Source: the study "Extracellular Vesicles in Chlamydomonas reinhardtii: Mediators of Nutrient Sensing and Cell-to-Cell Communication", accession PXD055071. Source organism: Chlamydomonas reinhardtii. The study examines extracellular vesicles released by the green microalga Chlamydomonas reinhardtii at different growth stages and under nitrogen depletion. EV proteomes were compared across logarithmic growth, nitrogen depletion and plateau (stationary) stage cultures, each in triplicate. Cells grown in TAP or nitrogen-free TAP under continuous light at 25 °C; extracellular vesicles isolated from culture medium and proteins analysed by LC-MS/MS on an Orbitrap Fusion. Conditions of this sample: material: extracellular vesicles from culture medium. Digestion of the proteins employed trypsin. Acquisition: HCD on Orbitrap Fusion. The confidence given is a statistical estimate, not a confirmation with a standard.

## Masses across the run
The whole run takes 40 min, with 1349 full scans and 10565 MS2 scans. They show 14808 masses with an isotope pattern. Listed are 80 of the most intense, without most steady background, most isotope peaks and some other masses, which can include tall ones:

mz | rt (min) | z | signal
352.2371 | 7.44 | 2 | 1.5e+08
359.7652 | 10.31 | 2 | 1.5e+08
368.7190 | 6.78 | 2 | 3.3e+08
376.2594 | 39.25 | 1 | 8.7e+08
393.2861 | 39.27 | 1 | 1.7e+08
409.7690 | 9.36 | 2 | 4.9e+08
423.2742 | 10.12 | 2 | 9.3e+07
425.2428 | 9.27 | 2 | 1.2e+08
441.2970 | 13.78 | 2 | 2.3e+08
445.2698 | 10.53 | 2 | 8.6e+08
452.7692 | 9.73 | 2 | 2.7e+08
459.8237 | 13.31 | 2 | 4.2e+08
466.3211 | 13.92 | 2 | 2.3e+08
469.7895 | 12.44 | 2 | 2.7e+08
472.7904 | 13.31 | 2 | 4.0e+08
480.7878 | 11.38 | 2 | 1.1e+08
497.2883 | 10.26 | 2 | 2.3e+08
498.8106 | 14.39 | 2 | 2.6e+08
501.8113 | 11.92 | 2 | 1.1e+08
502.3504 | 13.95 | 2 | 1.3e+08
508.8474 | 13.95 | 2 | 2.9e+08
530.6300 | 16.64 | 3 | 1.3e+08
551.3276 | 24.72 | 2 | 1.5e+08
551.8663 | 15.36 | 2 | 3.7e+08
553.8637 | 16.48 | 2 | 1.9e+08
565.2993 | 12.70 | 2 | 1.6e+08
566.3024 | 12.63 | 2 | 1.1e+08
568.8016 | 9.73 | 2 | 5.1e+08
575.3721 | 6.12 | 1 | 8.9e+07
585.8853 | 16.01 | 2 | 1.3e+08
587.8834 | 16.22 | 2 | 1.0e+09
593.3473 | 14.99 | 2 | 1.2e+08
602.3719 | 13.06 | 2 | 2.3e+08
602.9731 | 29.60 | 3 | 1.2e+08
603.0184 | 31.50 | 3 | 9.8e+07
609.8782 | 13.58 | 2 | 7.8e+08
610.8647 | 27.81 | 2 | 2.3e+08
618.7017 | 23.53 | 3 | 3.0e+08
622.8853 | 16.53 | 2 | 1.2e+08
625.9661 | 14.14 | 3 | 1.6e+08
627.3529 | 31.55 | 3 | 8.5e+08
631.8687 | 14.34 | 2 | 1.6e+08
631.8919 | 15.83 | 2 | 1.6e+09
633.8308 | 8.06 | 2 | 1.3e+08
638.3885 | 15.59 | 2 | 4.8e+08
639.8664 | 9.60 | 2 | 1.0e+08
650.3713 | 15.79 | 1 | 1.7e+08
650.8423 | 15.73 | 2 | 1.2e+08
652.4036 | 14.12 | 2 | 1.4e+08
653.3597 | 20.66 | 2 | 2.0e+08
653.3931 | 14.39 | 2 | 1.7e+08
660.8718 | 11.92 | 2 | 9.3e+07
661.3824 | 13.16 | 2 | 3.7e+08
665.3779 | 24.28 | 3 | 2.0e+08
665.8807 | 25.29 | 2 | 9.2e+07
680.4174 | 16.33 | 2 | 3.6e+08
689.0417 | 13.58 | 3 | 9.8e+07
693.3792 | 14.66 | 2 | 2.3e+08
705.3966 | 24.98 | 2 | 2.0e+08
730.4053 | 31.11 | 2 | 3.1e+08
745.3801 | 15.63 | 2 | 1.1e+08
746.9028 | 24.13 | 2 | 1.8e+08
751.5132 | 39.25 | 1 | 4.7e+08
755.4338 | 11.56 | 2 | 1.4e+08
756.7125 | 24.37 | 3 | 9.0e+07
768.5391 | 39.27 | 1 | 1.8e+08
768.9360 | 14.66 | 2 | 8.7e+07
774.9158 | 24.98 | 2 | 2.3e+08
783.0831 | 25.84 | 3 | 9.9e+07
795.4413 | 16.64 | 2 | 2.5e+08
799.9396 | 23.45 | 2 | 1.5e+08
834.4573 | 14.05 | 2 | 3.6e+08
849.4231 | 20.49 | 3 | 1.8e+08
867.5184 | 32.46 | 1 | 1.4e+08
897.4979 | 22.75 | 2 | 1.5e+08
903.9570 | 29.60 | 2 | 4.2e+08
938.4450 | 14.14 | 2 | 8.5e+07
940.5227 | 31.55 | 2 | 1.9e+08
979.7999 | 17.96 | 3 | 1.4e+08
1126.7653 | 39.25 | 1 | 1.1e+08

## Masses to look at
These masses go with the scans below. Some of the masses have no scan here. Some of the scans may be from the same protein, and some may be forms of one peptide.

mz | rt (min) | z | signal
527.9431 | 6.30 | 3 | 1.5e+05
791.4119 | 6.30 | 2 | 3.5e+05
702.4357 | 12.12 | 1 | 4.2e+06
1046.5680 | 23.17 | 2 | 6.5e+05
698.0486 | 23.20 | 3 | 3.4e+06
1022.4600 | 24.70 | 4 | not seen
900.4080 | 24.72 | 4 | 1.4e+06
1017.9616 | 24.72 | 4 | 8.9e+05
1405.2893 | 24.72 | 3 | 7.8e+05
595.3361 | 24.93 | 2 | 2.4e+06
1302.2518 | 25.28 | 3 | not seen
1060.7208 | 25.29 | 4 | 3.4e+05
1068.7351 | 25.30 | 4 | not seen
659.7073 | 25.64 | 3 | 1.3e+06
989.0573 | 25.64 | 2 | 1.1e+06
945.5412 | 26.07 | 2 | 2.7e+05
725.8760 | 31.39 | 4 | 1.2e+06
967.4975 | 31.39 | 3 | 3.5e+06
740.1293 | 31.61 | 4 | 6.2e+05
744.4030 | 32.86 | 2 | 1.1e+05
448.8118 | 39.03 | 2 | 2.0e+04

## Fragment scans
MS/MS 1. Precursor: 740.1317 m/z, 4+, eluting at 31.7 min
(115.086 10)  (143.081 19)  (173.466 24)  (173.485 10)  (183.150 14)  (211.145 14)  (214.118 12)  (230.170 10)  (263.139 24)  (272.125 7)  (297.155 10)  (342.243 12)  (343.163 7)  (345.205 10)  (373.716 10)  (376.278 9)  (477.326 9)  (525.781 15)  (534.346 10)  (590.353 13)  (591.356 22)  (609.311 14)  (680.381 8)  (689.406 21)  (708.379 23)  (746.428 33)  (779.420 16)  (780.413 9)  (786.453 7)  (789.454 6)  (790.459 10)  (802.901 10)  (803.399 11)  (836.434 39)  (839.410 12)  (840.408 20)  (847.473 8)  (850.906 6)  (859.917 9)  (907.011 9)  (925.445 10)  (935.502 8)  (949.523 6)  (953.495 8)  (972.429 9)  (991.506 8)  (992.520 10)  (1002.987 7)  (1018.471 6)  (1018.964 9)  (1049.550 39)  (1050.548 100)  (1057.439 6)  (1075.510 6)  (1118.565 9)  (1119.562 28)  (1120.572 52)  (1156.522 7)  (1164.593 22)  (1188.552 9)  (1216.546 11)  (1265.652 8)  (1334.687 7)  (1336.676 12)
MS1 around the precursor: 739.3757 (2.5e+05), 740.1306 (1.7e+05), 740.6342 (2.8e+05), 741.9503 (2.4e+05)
Assigned peaks:
230.170 → whole tag
272.125 → int GVD
343.163 → int DVAG
373.716 → y4++
376.278 → y1
477.326 → y2
609.311 → b3
680.381 → a4
708.379 → b4
746.428 → y4
779.420 → b5
836.434 → b6
847.473 → y5
935.502 → b7
1050.548 → b8
1334.687 → b11
Candidate: (+229.16)-YTDVAGVDAVNPFTSC(+57.02)ALTPD(+57.02)TK(+229.16)
How sure: 0.65
Source protein: Uncharacterized protein (CHLRE_09g392867v5, A0A2K3DCH9), if the peptide is right

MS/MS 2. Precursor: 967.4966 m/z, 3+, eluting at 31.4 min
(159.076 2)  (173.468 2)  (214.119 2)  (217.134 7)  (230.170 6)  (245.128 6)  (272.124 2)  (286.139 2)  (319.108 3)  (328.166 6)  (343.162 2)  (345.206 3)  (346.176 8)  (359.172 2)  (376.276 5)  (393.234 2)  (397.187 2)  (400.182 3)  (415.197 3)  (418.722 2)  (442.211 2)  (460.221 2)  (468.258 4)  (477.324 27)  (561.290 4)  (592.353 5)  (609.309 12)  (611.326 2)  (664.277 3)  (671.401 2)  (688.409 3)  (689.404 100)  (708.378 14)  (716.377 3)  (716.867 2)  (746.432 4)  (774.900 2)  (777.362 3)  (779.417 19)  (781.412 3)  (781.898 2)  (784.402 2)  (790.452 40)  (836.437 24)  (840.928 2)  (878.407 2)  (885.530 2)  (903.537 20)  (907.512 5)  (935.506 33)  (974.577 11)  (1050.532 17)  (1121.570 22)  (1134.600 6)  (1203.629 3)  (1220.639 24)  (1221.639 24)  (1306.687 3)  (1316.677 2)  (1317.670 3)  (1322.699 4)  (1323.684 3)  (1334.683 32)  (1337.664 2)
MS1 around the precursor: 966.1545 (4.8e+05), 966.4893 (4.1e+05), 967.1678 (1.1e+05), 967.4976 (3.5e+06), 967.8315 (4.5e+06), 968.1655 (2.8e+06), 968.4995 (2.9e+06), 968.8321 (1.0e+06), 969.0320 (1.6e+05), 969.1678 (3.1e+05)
Assigned peaks:
214.119 → int VN
217.134 → int PF-CO
230.170 → whole tag
245.128 → int PF
272.124 → int GVD
286.139 → int DVA
319.108 → int SC(+57.02)A
328.166 → int PFT-H2O
343.162 → int DVAG
345.206 → y4++
346.176 → int PFT
359.172 → int NPF
376.276 → y1
393.234 → b1
400.182 → int DAVN
460.221 → int NPFT
477.324 → y2
592.353 → y3
609.309 → b3
611.326 → y9++
664.277 → int PFTSC(+57.02)A
671.401 → y4-H2O
689.404 → y4
708.378 → b4
774.900 → y12-H2O++
779.417 → b5
790.452 → y5
836.437 → b6
840.928 → y13++
885.530 → y6-H2O
903.537 → y6
907.512 → a7
935.506 → b7
974.577 → y7
1050.532 → b8
1121.570 → b9
1134.600 → y8
1203.629 → y9-H2O
1220.639 → b10
1221.639 → y9
1306.687 → a11
1316.677 → b11-H2O
1334.683 → b11
Candidate: (+229.16)-YTDVAGVDAVNPFTSC(+57.02)ALTPDTK(+229.16)
How sure: 0.99
Source protein: Uncharacterized protein (CHLRE_09g392867v5, A0A2K3DCH9)

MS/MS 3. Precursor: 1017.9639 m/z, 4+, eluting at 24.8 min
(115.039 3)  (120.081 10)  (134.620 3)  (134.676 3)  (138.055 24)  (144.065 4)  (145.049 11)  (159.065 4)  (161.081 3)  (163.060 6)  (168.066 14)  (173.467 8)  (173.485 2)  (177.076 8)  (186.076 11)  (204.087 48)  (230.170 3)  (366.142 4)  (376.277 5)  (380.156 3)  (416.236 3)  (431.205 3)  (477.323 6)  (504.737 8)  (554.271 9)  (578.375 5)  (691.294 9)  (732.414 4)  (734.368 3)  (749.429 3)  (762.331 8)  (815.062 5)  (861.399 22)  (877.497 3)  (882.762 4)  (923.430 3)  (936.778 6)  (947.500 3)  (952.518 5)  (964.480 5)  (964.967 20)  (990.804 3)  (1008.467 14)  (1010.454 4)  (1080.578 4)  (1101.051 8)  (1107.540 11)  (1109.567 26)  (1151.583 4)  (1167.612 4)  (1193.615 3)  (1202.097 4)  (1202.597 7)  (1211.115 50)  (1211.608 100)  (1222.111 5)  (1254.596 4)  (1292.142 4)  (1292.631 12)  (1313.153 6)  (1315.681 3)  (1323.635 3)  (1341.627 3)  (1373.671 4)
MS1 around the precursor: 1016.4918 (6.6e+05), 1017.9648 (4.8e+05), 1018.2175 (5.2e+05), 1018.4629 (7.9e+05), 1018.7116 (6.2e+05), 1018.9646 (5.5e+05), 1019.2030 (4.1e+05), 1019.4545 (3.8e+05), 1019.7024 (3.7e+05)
Assigned peaks:
120.081 → imm F
138.055 → oxonium HexNAc fragment
144.065 → oxonium HexNAc fragment
168.066 → oxonium HexNAc-2H2O
186.076 → oxonium HexNAc-H2O
204.087 → oxonium HexNAc
230.170 → whole tag
366.142 → oxonium HexHexNAc
376.277 → y1
416.236 → b2
477.323 → y2
578.375 → y3
691.294 → b4
732.414 → y5-NH3
749.429 → y5
762.331 → b5
861.399 → b6
877.497 → y7
947.500 → y8-NH3
1008.467 → b7
1107.540 → b8
1109.567 → Y0++
1211.115 → Y1++
1211.608 → Y1++ isotope
1254.596 → b9
1323.635 → b10-H2O
1341.627 → b10
Candidate: (+229.16)-ADC(+57.02)DAVFVFSGAGNTTK(+229.16) carrying about 1851 Da of N-glycan of unsettled composition
How sure: 0.90
Source protein: Uncharacterized protein (CHLRE_09g392867v5, A0A2K3DCH9)

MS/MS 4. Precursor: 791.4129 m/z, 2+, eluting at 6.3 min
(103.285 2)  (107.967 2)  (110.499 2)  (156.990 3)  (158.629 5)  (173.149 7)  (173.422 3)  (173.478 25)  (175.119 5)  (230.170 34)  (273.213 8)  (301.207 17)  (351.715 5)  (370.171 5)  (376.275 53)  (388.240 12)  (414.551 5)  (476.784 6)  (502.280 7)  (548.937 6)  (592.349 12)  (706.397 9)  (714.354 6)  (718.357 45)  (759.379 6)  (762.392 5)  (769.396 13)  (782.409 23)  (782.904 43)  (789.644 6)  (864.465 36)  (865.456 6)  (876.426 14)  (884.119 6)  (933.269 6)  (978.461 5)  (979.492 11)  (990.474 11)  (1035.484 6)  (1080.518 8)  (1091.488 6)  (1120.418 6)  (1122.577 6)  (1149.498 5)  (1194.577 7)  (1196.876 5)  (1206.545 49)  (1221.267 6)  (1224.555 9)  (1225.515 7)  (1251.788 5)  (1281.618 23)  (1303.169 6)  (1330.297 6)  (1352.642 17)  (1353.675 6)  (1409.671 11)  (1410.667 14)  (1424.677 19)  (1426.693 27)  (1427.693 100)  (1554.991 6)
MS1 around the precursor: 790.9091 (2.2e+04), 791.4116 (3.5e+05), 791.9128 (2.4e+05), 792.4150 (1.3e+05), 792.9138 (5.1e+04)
Assigned peaks:
230.170 → whole tag
273.213 → a1
301.207 → b1
376.275 → y1
388.240 → b2
502.280 → b3
592.349 → y3
706.397 → y4
718.357 → b5
782.409 → parent-H2O++
782.904 → parent-NH3++
864.465 → y6
876.426 → b7
979.492 → y7
990.474 → b8
1194.577 → y9
1206.545 → b10
1281.618 → y10
Candidate: (+229.16)-ASNTDSANTDK(+229.16)
How sure: 0.99
Source protein: Uncharacterized protein (CHLRE_09g392867v5, A0A2K3DCH9)

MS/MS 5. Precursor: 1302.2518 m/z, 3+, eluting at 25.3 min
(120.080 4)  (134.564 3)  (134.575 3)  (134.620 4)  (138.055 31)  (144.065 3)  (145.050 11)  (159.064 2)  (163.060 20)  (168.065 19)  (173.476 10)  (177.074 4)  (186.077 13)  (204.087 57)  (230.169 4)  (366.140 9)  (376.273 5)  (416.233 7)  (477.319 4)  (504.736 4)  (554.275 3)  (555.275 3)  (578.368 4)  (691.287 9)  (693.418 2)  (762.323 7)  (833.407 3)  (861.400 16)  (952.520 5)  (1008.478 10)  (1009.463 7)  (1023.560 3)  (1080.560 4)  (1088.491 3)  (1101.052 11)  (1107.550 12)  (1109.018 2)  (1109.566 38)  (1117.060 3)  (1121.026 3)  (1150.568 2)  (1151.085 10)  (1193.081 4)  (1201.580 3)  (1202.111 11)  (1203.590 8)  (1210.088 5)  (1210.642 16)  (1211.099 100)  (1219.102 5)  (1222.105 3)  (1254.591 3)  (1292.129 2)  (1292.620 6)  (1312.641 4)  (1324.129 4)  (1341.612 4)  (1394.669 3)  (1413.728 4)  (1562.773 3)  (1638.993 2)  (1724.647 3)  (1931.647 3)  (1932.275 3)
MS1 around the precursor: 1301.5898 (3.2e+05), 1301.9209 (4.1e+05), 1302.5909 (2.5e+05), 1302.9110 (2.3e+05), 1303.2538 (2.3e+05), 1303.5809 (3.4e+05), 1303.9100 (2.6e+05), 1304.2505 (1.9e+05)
Assigned peaks:
120.080 → imm F
138.055 → oxonium HexNAc fragment
144.065 → oxonium HexNAc fragment
168.065 → oxonium HexNAc-2H2O
186.077 → oxonium HexNAc-H2O
204.087 → oxonium HexNAc
230.169 → whole tag
366.140 → oxonium HexHexNAc
376.273 → y1
416.233 → b2
477.319 → y2
578.368 → y3
691.287 → b4
762.323 → b5
861.400 → b6
1008.478 → b7
1107.550 → b8
1109.566 → Y0++
1210.642 → y10
1211.099 → Y1++
1254.591 → b9
1312.641 → Y2++
1341.612 → b10
Candidate: (+229.16)-ADC(+57.02)DAVFVFSGAGNTTK(+229.16) with an N-glycan of about 1687 Da, composition not settled
How sure: 0.90
Source protein: Uncharacterized protein (CHLRE_09g392867v5, A0A2K3DCH9)

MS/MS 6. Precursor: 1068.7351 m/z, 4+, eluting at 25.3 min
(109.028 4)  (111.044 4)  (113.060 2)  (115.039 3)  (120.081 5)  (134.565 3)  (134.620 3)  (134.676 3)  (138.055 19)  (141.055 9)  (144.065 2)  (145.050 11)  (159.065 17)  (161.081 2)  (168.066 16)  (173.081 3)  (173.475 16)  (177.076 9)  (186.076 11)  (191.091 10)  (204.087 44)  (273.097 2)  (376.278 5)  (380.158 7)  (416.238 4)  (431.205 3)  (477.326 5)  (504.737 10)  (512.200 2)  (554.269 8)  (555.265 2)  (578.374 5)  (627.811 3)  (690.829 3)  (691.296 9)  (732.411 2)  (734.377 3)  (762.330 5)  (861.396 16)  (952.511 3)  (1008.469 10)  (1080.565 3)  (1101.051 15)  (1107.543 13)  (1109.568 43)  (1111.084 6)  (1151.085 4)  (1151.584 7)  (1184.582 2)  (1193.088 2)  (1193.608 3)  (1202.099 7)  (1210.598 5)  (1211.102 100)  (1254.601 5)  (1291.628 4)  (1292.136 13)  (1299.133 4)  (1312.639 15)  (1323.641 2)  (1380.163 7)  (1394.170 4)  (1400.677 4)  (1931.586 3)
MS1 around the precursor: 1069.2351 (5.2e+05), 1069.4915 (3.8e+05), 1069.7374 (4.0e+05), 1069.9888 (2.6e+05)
Assigned peaks:
120.081 → imm F
138.055 → oxonium HexNAc fragment
144.065 → oxonium HexNAc fragment
168.066 → oxonium HexNAc-2H2O
186.076 → oxonium HexNAc-H2O
204.087 → oxonium HexNAc
376.278 → y1
416.238 → b2
477.326 → y2
512.200 → oxonium HexHexNAcFuc
578.374 → y3
691.296 → b4
732.411 → y5-NH3
762.330 → b5
861.396 → b6
1008.469 → b7
1107.543 → b8
1109.568 → Y0++
1211.102 → Y1++
1254.601 → b9
1312.639 → Y2++
1323.641 → b10-H2O
Candidate: (+229.16)-ADC(+57.02)DAVFVFSGAGN(+2053.77)TTK(+229.16)
How sure: 0.90
Source protein: Uncharacterized protein (CHLRE_09g392867v5, A0A2K3DCH9)

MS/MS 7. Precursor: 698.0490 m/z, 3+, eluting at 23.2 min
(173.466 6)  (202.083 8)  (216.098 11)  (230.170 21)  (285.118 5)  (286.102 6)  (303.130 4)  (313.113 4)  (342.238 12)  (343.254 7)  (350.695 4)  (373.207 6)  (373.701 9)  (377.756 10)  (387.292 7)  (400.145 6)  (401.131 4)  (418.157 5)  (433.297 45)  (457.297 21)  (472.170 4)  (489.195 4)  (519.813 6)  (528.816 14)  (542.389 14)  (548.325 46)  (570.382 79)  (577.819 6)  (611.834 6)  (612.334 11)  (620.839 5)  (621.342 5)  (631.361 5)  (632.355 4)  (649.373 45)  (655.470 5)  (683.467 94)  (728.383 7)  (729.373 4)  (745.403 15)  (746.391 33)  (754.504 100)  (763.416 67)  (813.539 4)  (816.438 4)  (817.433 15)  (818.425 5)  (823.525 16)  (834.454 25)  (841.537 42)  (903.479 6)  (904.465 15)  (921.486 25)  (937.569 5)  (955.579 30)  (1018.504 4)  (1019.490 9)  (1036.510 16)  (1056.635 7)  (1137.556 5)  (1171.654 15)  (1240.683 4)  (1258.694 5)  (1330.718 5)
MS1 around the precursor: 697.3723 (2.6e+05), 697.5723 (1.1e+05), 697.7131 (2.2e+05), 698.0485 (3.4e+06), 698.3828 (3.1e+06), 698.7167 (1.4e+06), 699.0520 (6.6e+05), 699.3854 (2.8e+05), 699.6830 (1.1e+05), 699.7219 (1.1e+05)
Assigned peaks:
202.083 → int SN
216.098 → int NT
230.170 → whole tag
285.118 → int SNT-H2O
303.130 → int SNT
343.254 → b1
373.207 → y4-H2O++
373.701 → y4-NH3++
418.157 → int SNTD
457.297 → b2
542.389 → a3
548.325 → y2
570.382 → b3
631.361 → y3-H2O
649.373 → y3
655.470 → a4
683.467 → b4
745.403 → y4-H2O
746.391 → y4-NH3
754.504 → b5
763.416 → y4
813.539 → a6
816.438 → y5-H2O
817.433 → y5-NH3
818.425 → y13++
823.525 → b6-H2O
834.454 → y5
841.537 → b6
903.479 → y6-H2O
904.465 → y6-NH3
921.486 → y6
937.569 → b7-H2O
955.579 → b7
1018.504 → y7-H2O
1019.490 → y7-NH3
1036.510 → y7
1056.635 → b8
1137.556 → y8
1171.654 → b9
1240.683 → b10-H2O
1258.694 → b10
Candidate: (+229.16)-INILASNTDSANTD(+57.02)K(+229.16)
How sure: 0.90
Source protein: Uncharacterized protein (CHLRE_09g392867v5, A0A2K3DCH9)

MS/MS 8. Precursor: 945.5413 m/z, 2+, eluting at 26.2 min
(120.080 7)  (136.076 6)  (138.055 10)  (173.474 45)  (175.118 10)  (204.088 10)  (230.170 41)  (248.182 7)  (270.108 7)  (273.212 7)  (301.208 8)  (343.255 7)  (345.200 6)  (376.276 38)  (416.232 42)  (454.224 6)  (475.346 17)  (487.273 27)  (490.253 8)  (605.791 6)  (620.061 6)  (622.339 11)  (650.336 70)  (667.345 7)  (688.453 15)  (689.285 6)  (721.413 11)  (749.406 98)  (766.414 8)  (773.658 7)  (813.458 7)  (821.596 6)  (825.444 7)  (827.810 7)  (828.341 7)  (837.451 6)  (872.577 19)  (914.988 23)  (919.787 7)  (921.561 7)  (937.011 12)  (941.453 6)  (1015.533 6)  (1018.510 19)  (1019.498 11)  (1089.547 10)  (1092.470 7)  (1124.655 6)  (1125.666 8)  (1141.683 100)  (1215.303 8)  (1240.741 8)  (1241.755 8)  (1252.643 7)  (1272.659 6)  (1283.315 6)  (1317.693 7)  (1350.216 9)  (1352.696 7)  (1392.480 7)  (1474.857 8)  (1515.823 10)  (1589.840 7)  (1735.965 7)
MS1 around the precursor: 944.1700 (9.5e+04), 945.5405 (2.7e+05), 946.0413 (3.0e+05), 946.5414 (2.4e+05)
Assigned peaks:
136.076 → imm Y
230.170 → whole tag
270.108 → int PGD
273.212 → a1
301.208 → b1
376.276 → y1
416.232 → b2
475.346 → y2
487.273 → b3
622.339 → a4
650.336 → b4
688.453 → y4
721.413 → a5
749.406 → b5
872.577 → y6
1018.510 → b8
1089.547 → b9
1124.655 → y9-NH3
1125.666 → y9-NH3 isotope
1141.683 → y9
1240.741 → y10
1474.857 → y12
Candidate: (+229.16)-ADAYVPGDAINVVK(+229.16)
How sure: 0.99
Source protein: Uncharacterized protein (CHLRE_09g392867v5, A0A2K3DCH9)

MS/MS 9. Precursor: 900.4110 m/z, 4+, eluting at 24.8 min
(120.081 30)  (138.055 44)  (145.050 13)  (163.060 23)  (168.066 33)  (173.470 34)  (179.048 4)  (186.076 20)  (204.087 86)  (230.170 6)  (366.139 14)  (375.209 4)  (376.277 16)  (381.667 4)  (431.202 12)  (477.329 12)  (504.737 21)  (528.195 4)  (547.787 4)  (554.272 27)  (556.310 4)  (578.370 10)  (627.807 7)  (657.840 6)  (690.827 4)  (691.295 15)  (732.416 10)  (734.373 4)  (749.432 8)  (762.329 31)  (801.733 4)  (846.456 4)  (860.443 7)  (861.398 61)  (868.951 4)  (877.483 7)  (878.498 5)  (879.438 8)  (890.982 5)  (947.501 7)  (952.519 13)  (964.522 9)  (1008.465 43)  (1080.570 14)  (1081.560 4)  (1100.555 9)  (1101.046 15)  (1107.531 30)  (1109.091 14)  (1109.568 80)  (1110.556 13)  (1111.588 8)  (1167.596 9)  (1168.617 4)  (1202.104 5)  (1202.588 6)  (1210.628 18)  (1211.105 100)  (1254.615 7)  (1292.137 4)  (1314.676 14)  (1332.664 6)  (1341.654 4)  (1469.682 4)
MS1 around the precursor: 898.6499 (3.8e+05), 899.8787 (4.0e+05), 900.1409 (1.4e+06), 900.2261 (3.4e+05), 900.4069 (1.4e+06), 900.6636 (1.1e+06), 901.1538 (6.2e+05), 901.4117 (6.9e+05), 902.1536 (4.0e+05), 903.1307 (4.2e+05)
Assigned peaks:
120.081 → imm F
138.055 → oxonium HexNAc fragment
168.066 → oxonium HexNAc-2H2O
186.076 → oxonium HexNAc-H2O
204.087 → oxonium HexNAc
230.170 → whole tag
366.139 → oxonium HexHexNAc
376.277 → y1
477.329 → y2
528.195 → oxonium Hex2HexNAc
547.787 → y9-NH3++
556.310 → y9++
578.370 → y3
691.295 → b4
732.416 → y5-NH3
749.432 → y5
762.329 → b5
861.398 → b6
877.483 → y7
947.501 → y8-NH3
964.522 → y8
1008.465 → b7
1107.531 → b8
1109.568 → Y0++
1111.588 → y9
1211.105 → Y1++
1254.615 → b9
1341.654 → b10
1469.682 → b12
Candidate: (+229.16)-ADC(+57.02)DAVFVFSGAGN(+1378.48)TTK(+229.16) via the M+2 peak
How sure: 0.90
Source protein: Uncharacterized protein (CHLRE_09g392867v5, A0A2K3DCH9)

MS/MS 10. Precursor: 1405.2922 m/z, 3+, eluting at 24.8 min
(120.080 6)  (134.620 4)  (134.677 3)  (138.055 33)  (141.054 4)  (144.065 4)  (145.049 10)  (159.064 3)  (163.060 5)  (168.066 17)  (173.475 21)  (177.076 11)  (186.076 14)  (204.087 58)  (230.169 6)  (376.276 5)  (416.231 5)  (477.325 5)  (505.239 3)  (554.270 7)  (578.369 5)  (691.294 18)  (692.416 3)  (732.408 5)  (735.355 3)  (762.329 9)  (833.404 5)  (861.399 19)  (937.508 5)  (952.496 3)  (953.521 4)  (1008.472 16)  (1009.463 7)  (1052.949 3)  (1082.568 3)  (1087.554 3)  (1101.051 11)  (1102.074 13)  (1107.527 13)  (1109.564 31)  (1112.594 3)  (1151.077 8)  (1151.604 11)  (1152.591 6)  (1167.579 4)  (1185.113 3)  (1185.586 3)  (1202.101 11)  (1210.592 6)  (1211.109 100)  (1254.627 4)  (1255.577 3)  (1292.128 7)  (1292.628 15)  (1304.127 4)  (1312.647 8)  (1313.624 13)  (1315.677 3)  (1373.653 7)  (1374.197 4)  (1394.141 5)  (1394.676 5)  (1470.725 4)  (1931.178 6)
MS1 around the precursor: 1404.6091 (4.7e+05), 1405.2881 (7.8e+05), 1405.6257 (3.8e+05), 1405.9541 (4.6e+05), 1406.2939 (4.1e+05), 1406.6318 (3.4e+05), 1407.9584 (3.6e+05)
Assigned peaks:
120.080 → imm F
138.055 → oxonium HexNAc fragment
144.065 → oxonium HexNAc fragment
168.066 → oxonium HexNAc-2H2O
186.076 → oxonium HexNAc-H2O
204.087 → oxonium HexNAc
230.169 → whole tag
376.276 → y1
416.231 → b2
477.325 → y2
578.369 → y3
691.294 → b4
692.416 → y4
732.408 → y5-NH3
762.329 → b5
833.404 → a6
861.399 → b6
1008.472 → b7
1107.527 → b8
1109.564 → Y0++
1211.109 → Y1++
1312.647 → Y2++
Candidate: (+229.16)-ADC(+57.02)DAVFVFSGAGNTTK(+229.16), glycosylated (about 1996 Da of glycan, composition uncertain)
How sure: 0.90
Source protein: Uncharacterized protein (CHLRE_09g392867v5, A0A2K3DCH9)

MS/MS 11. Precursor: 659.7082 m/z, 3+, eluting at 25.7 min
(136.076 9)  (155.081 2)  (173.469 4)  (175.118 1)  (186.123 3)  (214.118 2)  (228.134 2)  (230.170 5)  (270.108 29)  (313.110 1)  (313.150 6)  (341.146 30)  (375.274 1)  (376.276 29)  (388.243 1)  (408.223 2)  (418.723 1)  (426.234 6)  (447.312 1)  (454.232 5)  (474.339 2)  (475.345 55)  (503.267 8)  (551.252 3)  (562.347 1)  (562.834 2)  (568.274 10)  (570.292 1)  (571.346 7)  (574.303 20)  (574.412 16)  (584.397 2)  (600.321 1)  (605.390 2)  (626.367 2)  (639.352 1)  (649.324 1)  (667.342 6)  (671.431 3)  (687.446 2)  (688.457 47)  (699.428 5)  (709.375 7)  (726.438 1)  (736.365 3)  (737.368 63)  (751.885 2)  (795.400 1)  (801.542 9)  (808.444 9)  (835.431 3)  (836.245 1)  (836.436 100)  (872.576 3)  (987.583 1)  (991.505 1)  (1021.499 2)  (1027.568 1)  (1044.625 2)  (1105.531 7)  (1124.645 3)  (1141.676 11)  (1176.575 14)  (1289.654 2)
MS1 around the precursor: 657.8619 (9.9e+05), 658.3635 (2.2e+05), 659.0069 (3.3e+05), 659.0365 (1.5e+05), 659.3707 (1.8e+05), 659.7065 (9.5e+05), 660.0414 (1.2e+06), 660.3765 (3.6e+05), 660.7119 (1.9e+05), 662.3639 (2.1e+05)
Relative to scan 8, this peptide measures about 87.03 Da heavier. The peaks in common include that scan's y1, y2, y4, y6 and y9. Moved by the same mass: scan 8's b1 to 388.243 (b2 here), b2 to 503.267 (b3 here), b3 to 574.303 (b4 here), b4 to 737.368 (b5 here), b5 to 836.436 (b6 here).
Assigned peaks:
136.076 → imm Y
155.081 → int PG
186.123 → int NV-CO
214.118 → int NV
228.134 → int IN
230.170 → whole tag
270.108 → int PGD
341.146 → int PGDA
376.276 → y1
388.243 → b2
454.232 → int PGDAI
475.345 → y2
503.267 → b3
562.834 → y9-NH3++
568.274 → int PGDAIN
571.346 → y9++
574.303 → b4
574.412 → y3
671.431 → y4-NH3
688.457 → y4
709.375 → a5
737.368 → b5
801.542 → y5
808.444 → a6
836.436 → b6
872.576 → y6
1044.625 → y8
1105.531 → b9
1124.645 → y9-NH3
1141.676 → y9
1176.575 → b10
1289.654 → b11
Candidate: (+229.16)-SADAYVPGDAINVVK(+229.16)
How sure: 0.99
Source protein: Uncharacterized protein (CHLRE_09g392867v5, A0A2K3DCH9)

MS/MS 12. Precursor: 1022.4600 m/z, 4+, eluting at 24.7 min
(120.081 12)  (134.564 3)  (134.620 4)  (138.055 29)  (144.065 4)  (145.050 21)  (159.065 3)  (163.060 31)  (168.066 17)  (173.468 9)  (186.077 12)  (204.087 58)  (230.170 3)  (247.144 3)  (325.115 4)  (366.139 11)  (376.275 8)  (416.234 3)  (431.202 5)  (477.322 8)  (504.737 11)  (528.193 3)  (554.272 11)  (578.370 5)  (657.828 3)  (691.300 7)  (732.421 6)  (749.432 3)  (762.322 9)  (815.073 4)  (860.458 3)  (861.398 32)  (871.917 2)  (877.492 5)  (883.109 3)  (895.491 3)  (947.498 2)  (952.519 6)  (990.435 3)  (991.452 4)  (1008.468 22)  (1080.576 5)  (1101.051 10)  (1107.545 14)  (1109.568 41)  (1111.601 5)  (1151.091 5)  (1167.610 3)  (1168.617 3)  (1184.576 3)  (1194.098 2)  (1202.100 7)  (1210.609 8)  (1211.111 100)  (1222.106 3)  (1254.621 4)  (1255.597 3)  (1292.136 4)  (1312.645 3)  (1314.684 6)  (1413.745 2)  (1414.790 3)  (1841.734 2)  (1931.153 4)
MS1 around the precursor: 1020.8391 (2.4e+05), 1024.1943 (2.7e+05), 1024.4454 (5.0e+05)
Assigned peaks:
120.081 → imm F
138.055 → oxonium HexNAc fragment
144.065 → oxonium HexNAc fragment
168.066 → oxonium HexNAc-2H2O
186.077 → oxonium HexNAc-H2O
204.087 → oxonium HexNAc
230.170 → whole tag
247.144 → int VF
366.139 → oxonium HexHexNAc
376.275 → y1
416.234 → b2
477.322 → y2
528.193 → oxonium Hex2HexNAc
578.370 → y3
691.300 → b4
732.421 → y5-NH3
749.432 → y5
762.322 → b5
860.458 → y7-NH3
861.398 → b6
877.492 → y7
947.498 → y8-NH3
1008.468 → b7
1107.545 → b8
1109.568 → Y0++
1111.601 → y9
1211.111 → Y1++
1254.621 → b9
1312.645 → Y2++
Candidate: (+229.16)-ADC(+57.02)DAVFVFSGAGN(+1866.69)TTK(+229.16) via the M+2 peak
How sure: 0.90
Source protein: Uncharacterized protein (CHLRE_09g392867v5, A0A2K3DCH9)

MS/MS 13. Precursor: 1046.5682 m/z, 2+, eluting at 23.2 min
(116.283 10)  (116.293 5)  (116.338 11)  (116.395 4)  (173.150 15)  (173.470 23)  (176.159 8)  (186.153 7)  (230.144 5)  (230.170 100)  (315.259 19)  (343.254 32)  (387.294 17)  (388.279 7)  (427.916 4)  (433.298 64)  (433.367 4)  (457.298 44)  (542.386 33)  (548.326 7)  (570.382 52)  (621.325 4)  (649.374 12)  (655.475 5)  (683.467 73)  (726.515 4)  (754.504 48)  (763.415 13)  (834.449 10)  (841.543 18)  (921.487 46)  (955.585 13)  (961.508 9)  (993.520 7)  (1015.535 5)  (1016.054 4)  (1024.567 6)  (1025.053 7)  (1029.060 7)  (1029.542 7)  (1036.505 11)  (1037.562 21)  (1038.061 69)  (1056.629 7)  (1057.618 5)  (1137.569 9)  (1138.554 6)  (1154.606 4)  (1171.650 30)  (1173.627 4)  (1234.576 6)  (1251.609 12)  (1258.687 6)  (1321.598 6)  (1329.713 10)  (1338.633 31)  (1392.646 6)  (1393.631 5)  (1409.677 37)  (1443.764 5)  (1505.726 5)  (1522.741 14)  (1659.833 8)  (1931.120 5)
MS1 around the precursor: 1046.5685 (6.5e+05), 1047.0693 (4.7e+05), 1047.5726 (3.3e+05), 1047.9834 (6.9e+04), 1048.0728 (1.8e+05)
The same neutral mass as scan 7, at another charge and at about the same time. The peaks in common include that scan's b10, y2, y3, y4, y5, y6, y7 and y8.
Assigned peaks:
230.170 → whole tag
315.259 → a1
343.254 → b1
457.298 → b2
542.386 → a3
548.326 → y2
570.382 → b3
649.374 → y3
655.475 → a4
683.467 → b4
754.504 → b5
763.415 → y4
834.449 → y5
841.543 → b6
921.487 → y6
955.585 → b7
1036.505 → y7
1037.562 → parent-H2O++
1038.061 → parent-NH3++
1056.629 → b8
1137.569 → y8
1171.650 → b9
1234.576 → y9-NH3
1251.609 → y9
1258.687 → b10
1321.598 → y10-NH3
1329.713 → b11
1338.633 → y10
1392.646 → y11-NH3
1409.677 → y11
1443.764 → b12
1505.726 → y12-NH3
1522.741 → y12
Candidate: (+229.16)-INILASNTDSANTD(+57.02)K(+229.16)
How sure: 0.90
Source protein: Uncharacterized protein (CHLRE_09g392867v5, A0A2K3DCH9)

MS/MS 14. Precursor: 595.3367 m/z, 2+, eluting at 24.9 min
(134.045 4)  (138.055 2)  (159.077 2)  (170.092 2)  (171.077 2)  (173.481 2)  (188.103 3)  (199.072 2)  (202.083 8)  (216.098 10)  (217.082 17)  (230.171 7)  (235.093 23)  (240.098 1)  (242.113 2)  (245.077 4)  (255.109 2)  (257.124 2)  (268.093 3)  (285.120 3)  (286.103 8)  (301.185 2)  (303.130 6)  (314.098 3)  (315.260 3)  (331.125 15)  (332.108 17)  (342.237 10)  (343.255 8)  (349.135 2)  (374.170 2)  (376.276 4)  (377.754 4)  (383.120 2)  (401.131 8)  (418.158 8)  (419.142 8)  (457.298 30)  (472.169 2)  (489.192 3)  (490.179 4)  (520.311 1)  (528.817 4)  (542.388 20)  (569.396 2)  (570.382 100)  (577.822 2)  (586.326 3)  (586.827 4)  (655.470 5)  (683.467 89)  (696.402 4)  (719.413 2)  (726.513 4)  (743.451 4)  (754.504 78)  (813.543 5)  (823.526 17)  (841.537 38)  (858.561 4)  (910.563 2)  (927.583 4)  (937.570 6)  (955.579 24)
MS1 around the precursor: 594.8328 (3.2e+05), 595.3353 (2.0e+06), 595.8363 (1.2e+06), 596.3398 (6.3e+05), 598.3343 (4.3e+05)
Relative to scan 13, this peptide measures about 902.46 Da lighter. The peaks in common include scan 13's b1, b2, b3, b4, b5, b6 and b7. Shifted by that mass: scan 13's y7 to 134.045 (y1 here).
Assigned peaks:
134.045 → y1
159.077 → int AS
188.103 → int NT-CO
202.083 → int SN
216.098 → int NT
217.082 → y2-H2O
230.171 → whole tag
235.093 → y2
285.120 → int SNT-H2O
303.130 → int SNT
315.260 → a1
331.125 → y3-H2O
332.108 → y3-NH3
343.255 → b1
349.135 → y3
374.170 → int ASNT
418.158 → y4-H2O
419.142 → y4-NH3
457.298 → b2
489.192 → y5-H2O
490.179 → y5-NH3
542.388 → a3
570.382 → b3
586.326 → parent-H2O++
586.827 → parent-NH3++
655.470 → a4
683.467 → b4
726.513 → a5
754.504 → b5
813.543 → a6
823.526 → b6-H2O
841.537 → b6
927.583 → a7
937.570 → b7-H2O
955.579 → b7
Candidate: (+229.16)-INILASNTD
How sure: 0.99
Source protein: Uncharacterized protein (CHLRE_09g392867v5, A0A2K3DCH9)

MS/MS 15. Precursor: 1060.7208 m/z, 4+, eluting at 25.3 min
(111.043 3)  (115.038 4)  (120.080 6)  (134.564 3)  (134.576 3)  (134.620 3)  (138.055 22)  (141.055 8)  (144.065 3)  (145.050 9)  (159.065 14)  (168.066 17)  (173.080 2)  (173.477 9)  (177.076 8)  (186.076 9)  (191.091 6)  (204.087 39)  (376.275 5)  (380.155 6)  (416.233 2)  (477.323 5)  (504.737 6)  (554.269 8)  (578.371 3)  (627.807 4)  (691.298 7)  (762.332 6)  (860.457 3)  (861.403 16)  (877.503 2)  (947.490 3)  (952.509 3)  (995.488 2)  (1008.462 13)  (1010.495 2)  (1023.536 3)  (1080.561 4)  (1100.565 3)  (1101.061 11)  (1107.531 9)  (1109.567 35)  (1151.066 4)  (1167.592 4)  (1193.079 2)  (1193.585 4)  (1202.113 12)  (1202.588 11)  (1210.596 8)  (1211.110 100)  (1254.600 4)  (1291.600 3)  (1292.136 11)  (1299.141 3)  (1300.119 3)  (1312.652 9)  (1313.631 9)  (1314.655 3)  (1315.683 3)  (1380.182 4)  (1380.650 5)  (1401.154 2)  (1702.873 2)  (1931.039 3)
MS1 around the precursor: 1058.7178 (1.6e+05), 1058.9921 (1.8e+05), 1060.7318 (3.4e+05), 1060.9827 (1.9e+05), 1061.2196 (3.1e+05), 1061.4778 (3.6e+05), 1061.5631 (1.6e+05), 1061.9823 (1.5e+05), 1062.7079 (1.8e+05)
Assigned peaks:
120.080 → imm F
138.055 → oxonium HexNAc fragment
144.065 → oxonium HexNAc fragment
168.066 → oxonium HexNAc-2H2O
186.076 → oxonium HexNAc-H2O
204.087 → oxonium HexNAc
376.275 → y1
416.233 → b2
477.323 → y2
578.371 → y3
691.298 → b4
762.332 → b5
860.457 → y7-NH3
861.403 → b6
877.503 → y7
947.490 → y8-NH3
1008.462 → b7
1107.531 → b8
1109.567 → Y0++
1211.110 → Y1++
1254.600 → b9
1312.652 → Y2++
1380.650 → b11-H2O
Candidate: (+229.16)-ADC(+57.02)DAVFVFSGAGNTTK(+229.16) plus an N-glycan near 2020 Da; its composition is open, taking the precursor as the M+2 isotope peak
How sure: 0.90
Source protein: Uncharacterized protein (CHLRE_09g392867v5, A0A2K3DCH9)

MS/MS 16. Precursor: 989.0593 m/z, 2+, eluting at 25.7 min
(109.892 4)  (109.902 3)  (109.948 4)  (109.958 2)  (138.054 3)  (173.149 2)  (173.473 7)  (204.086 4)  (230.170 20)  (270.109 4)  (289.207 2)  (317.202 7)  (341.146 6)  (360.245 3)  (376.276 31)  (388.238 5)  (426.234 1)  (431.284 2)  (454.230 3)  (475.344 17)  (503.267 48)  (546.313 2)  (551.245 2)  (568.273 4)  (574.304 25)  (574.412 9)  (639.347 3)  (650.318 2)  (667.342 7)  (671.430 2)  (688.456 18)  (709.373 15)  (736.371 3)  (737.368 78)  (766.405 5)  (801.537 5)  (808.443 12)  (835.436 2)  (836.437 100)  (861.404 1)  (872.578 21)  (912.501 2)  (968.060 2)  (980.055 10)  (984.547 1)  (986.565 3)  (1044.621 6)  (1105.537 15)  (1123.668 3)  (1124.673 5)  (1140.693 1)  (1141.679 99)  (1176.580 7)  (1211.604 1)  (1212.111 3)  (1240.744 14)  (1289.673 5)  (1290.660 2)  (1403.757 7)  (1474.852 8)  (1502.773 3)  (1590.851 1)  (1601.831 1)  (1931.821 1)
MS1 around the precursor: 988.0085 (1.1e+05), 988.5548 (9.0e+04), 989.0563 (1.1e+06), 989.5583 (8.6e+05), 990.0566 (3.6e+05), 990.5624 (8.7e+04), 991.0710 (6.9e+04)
Same neutral mass as scan 11, in a different charge state and at about the same time. The peaks in common include that scan's y1, y2, y3, y4, y5, y6, y8 and y9.
Assigned peaks:
230.170 → whole tag
270.109 → int PGD
289.207 → a1
317.202 → b1
341.146 → int PGDA
360.245 → a2
376.276 → y1
388.238 → b2
454.230 → int PGDAI
475.344 → y2
503.267 → b3
546.313 → a4
568.273 → int PGDAIN
574.304 → b4
574.412 → y3
671.430 → y4-NH3
688.456 → y4
709.373 → a5
737.368 → b5
801.537 → y5
808.443 → a6
836.437 → b6
872.578 → y6
980.055 → parent-H2O++
1044.621 → y8
1105.537 → b9
1123.668 → y9-H2O
1141.679 → y9
1176.580 → b10
1240.744 → y10
1474.852 → y12
1502.773 → b13
1601.831 → b14
Candidate: (+229.16)-SADAYVPGDAINVVK(+229.16)
How sure: 0.99
Source protein: Uncharacterized protein (CHLRE_09g392867v5, A0A2K3DCH9)

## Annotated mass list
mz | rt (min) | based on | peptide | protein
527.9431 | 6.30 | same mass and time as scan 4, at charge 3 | (+229.16)-ASNTDSANTDK(+229.16) | Uncharacterized protein (A0A2K3DCH9)
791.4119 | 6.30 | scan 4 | (+229.16)-ASNTDSANTDK(+229.16) | Uncharacterized protein (A0A2K3DCH9)
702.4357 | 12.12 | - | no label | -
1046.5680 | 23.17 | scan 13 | (+229.16)-INILASNTDSANTD(+57.02)K(+229.16) | Uncharacterized protein (A0A2K3DCH9)
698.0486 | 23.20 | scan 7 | (+229.16)-INILASNTDSANTD(+57.02)K(+229.16) | Uncharacterized protein (A0A2K3DCH9)
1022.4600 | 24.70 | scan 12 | (+229.16)-ADC(+57.02)DAVFVFSGAGN(+1866.69)TTK(+229.16) via the M+2 peak | Uncharacterized protein (A0A2K3DCH9)
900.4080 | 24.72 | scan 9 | (+229.16)-ADC(+57.02)DAVFVFSGAGN(+1378.48)TTK(+229.16) via the M+2 peak | Uncharacterized protein (A0A2K3DCH9)
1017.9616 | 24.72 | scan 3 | (+229.16)-ADC(+57.02)DAVFVFSGAGNTTK(+229.16) carrying about 1851 Da of N-glycan of unsettled composition | Uncharacterized protein (A0A2K3DCH9)
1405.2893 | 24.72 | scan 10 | (+229.16)-ADC(+57.02)DAVFVFSGAGNTTK(+229.16), glycosylated (about 1996 Da of glycan, composition uncertain) | Uncharacterized protein (A0A2K3DCH9)
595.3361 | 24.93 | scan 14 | (+229.16)-INILASNTD | Uncharacterized protein (A0A2K3DCH9)
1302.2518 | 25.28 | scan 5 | (+229.16)-ADC(+57.02)DAVFVFSGAGNTTK(+229.16), glycosylated (about 1687 Da of glycan, composition uncertain) | Uncharacterized protein (A0A2K3DCH9)
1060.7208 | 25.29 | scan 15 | (+229.16)-ADC(+57.02)DAVFVFSGAGNTTK(+229.16), glycosylated (about 2020 Da of glycan, composition uncertain), taking the precursor as the M+2 isotope peak | Uncharacterized protein (A0A2K3DCH9)
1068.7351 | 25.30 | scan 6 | (+229.16)-ADC(+57.02)DAVFVFSGAGN(+2053.77)TTK(+229.16) | Uncharacterized protein (A0A2K3DCH9)
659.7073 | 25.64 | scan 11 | (+229.16)-SADAYVPGDAINVVK(+229.16) | Uncharacterized protein (A0A2K3DCH9)
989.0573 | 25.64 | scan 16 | (+229.16)-SADAYVPGDAINVVK(+229.16) | Uncharacterized protein (A0A2K3DCH9)
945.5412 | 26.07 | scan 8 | (+229.16)-ADAYVPGDAINVVK(+229.16) | Uncharacterized protein (A0A2K3DCH9)
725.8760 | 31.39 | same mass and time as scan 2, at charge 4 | (+229.16)-YTDVAGVDAVNPFTSC(+57.02)ALTPDTK(+229.16) | Uncharacterized protein (A0A2K3DCH9)
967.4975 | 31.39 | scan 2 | (+229.16)-YTDVAGVDAVNPFTSC(+57.02)ALTPDTK(+229.16) | Uncharacterized protein (A0A2K3DCH9)
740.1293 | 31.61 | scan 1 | (+229.16)-YTDVAGVDAVNPFTSC(+57.02)ALTPD(+57.02)TK(+229.16) (uncertain) | Uncharacterized protein (A0A2K3DCH9), if the peptide is right
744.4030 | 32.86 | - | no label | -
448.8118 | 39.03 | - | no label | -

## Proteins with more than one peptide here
- Scans 2, 3, 4, 5, 6, 7, 8, 9, 10, 11, 12, 13, 14, 15 and 16: 7 peptides of Uncharacterized protein (CHLRE_09g392867v5, A0A2K3DCH9). These scans cover residues 3292-3306, 3466-3482, 3505-3519 and 3585-3607 of its 4389 residues. Scan 1 may belong here too.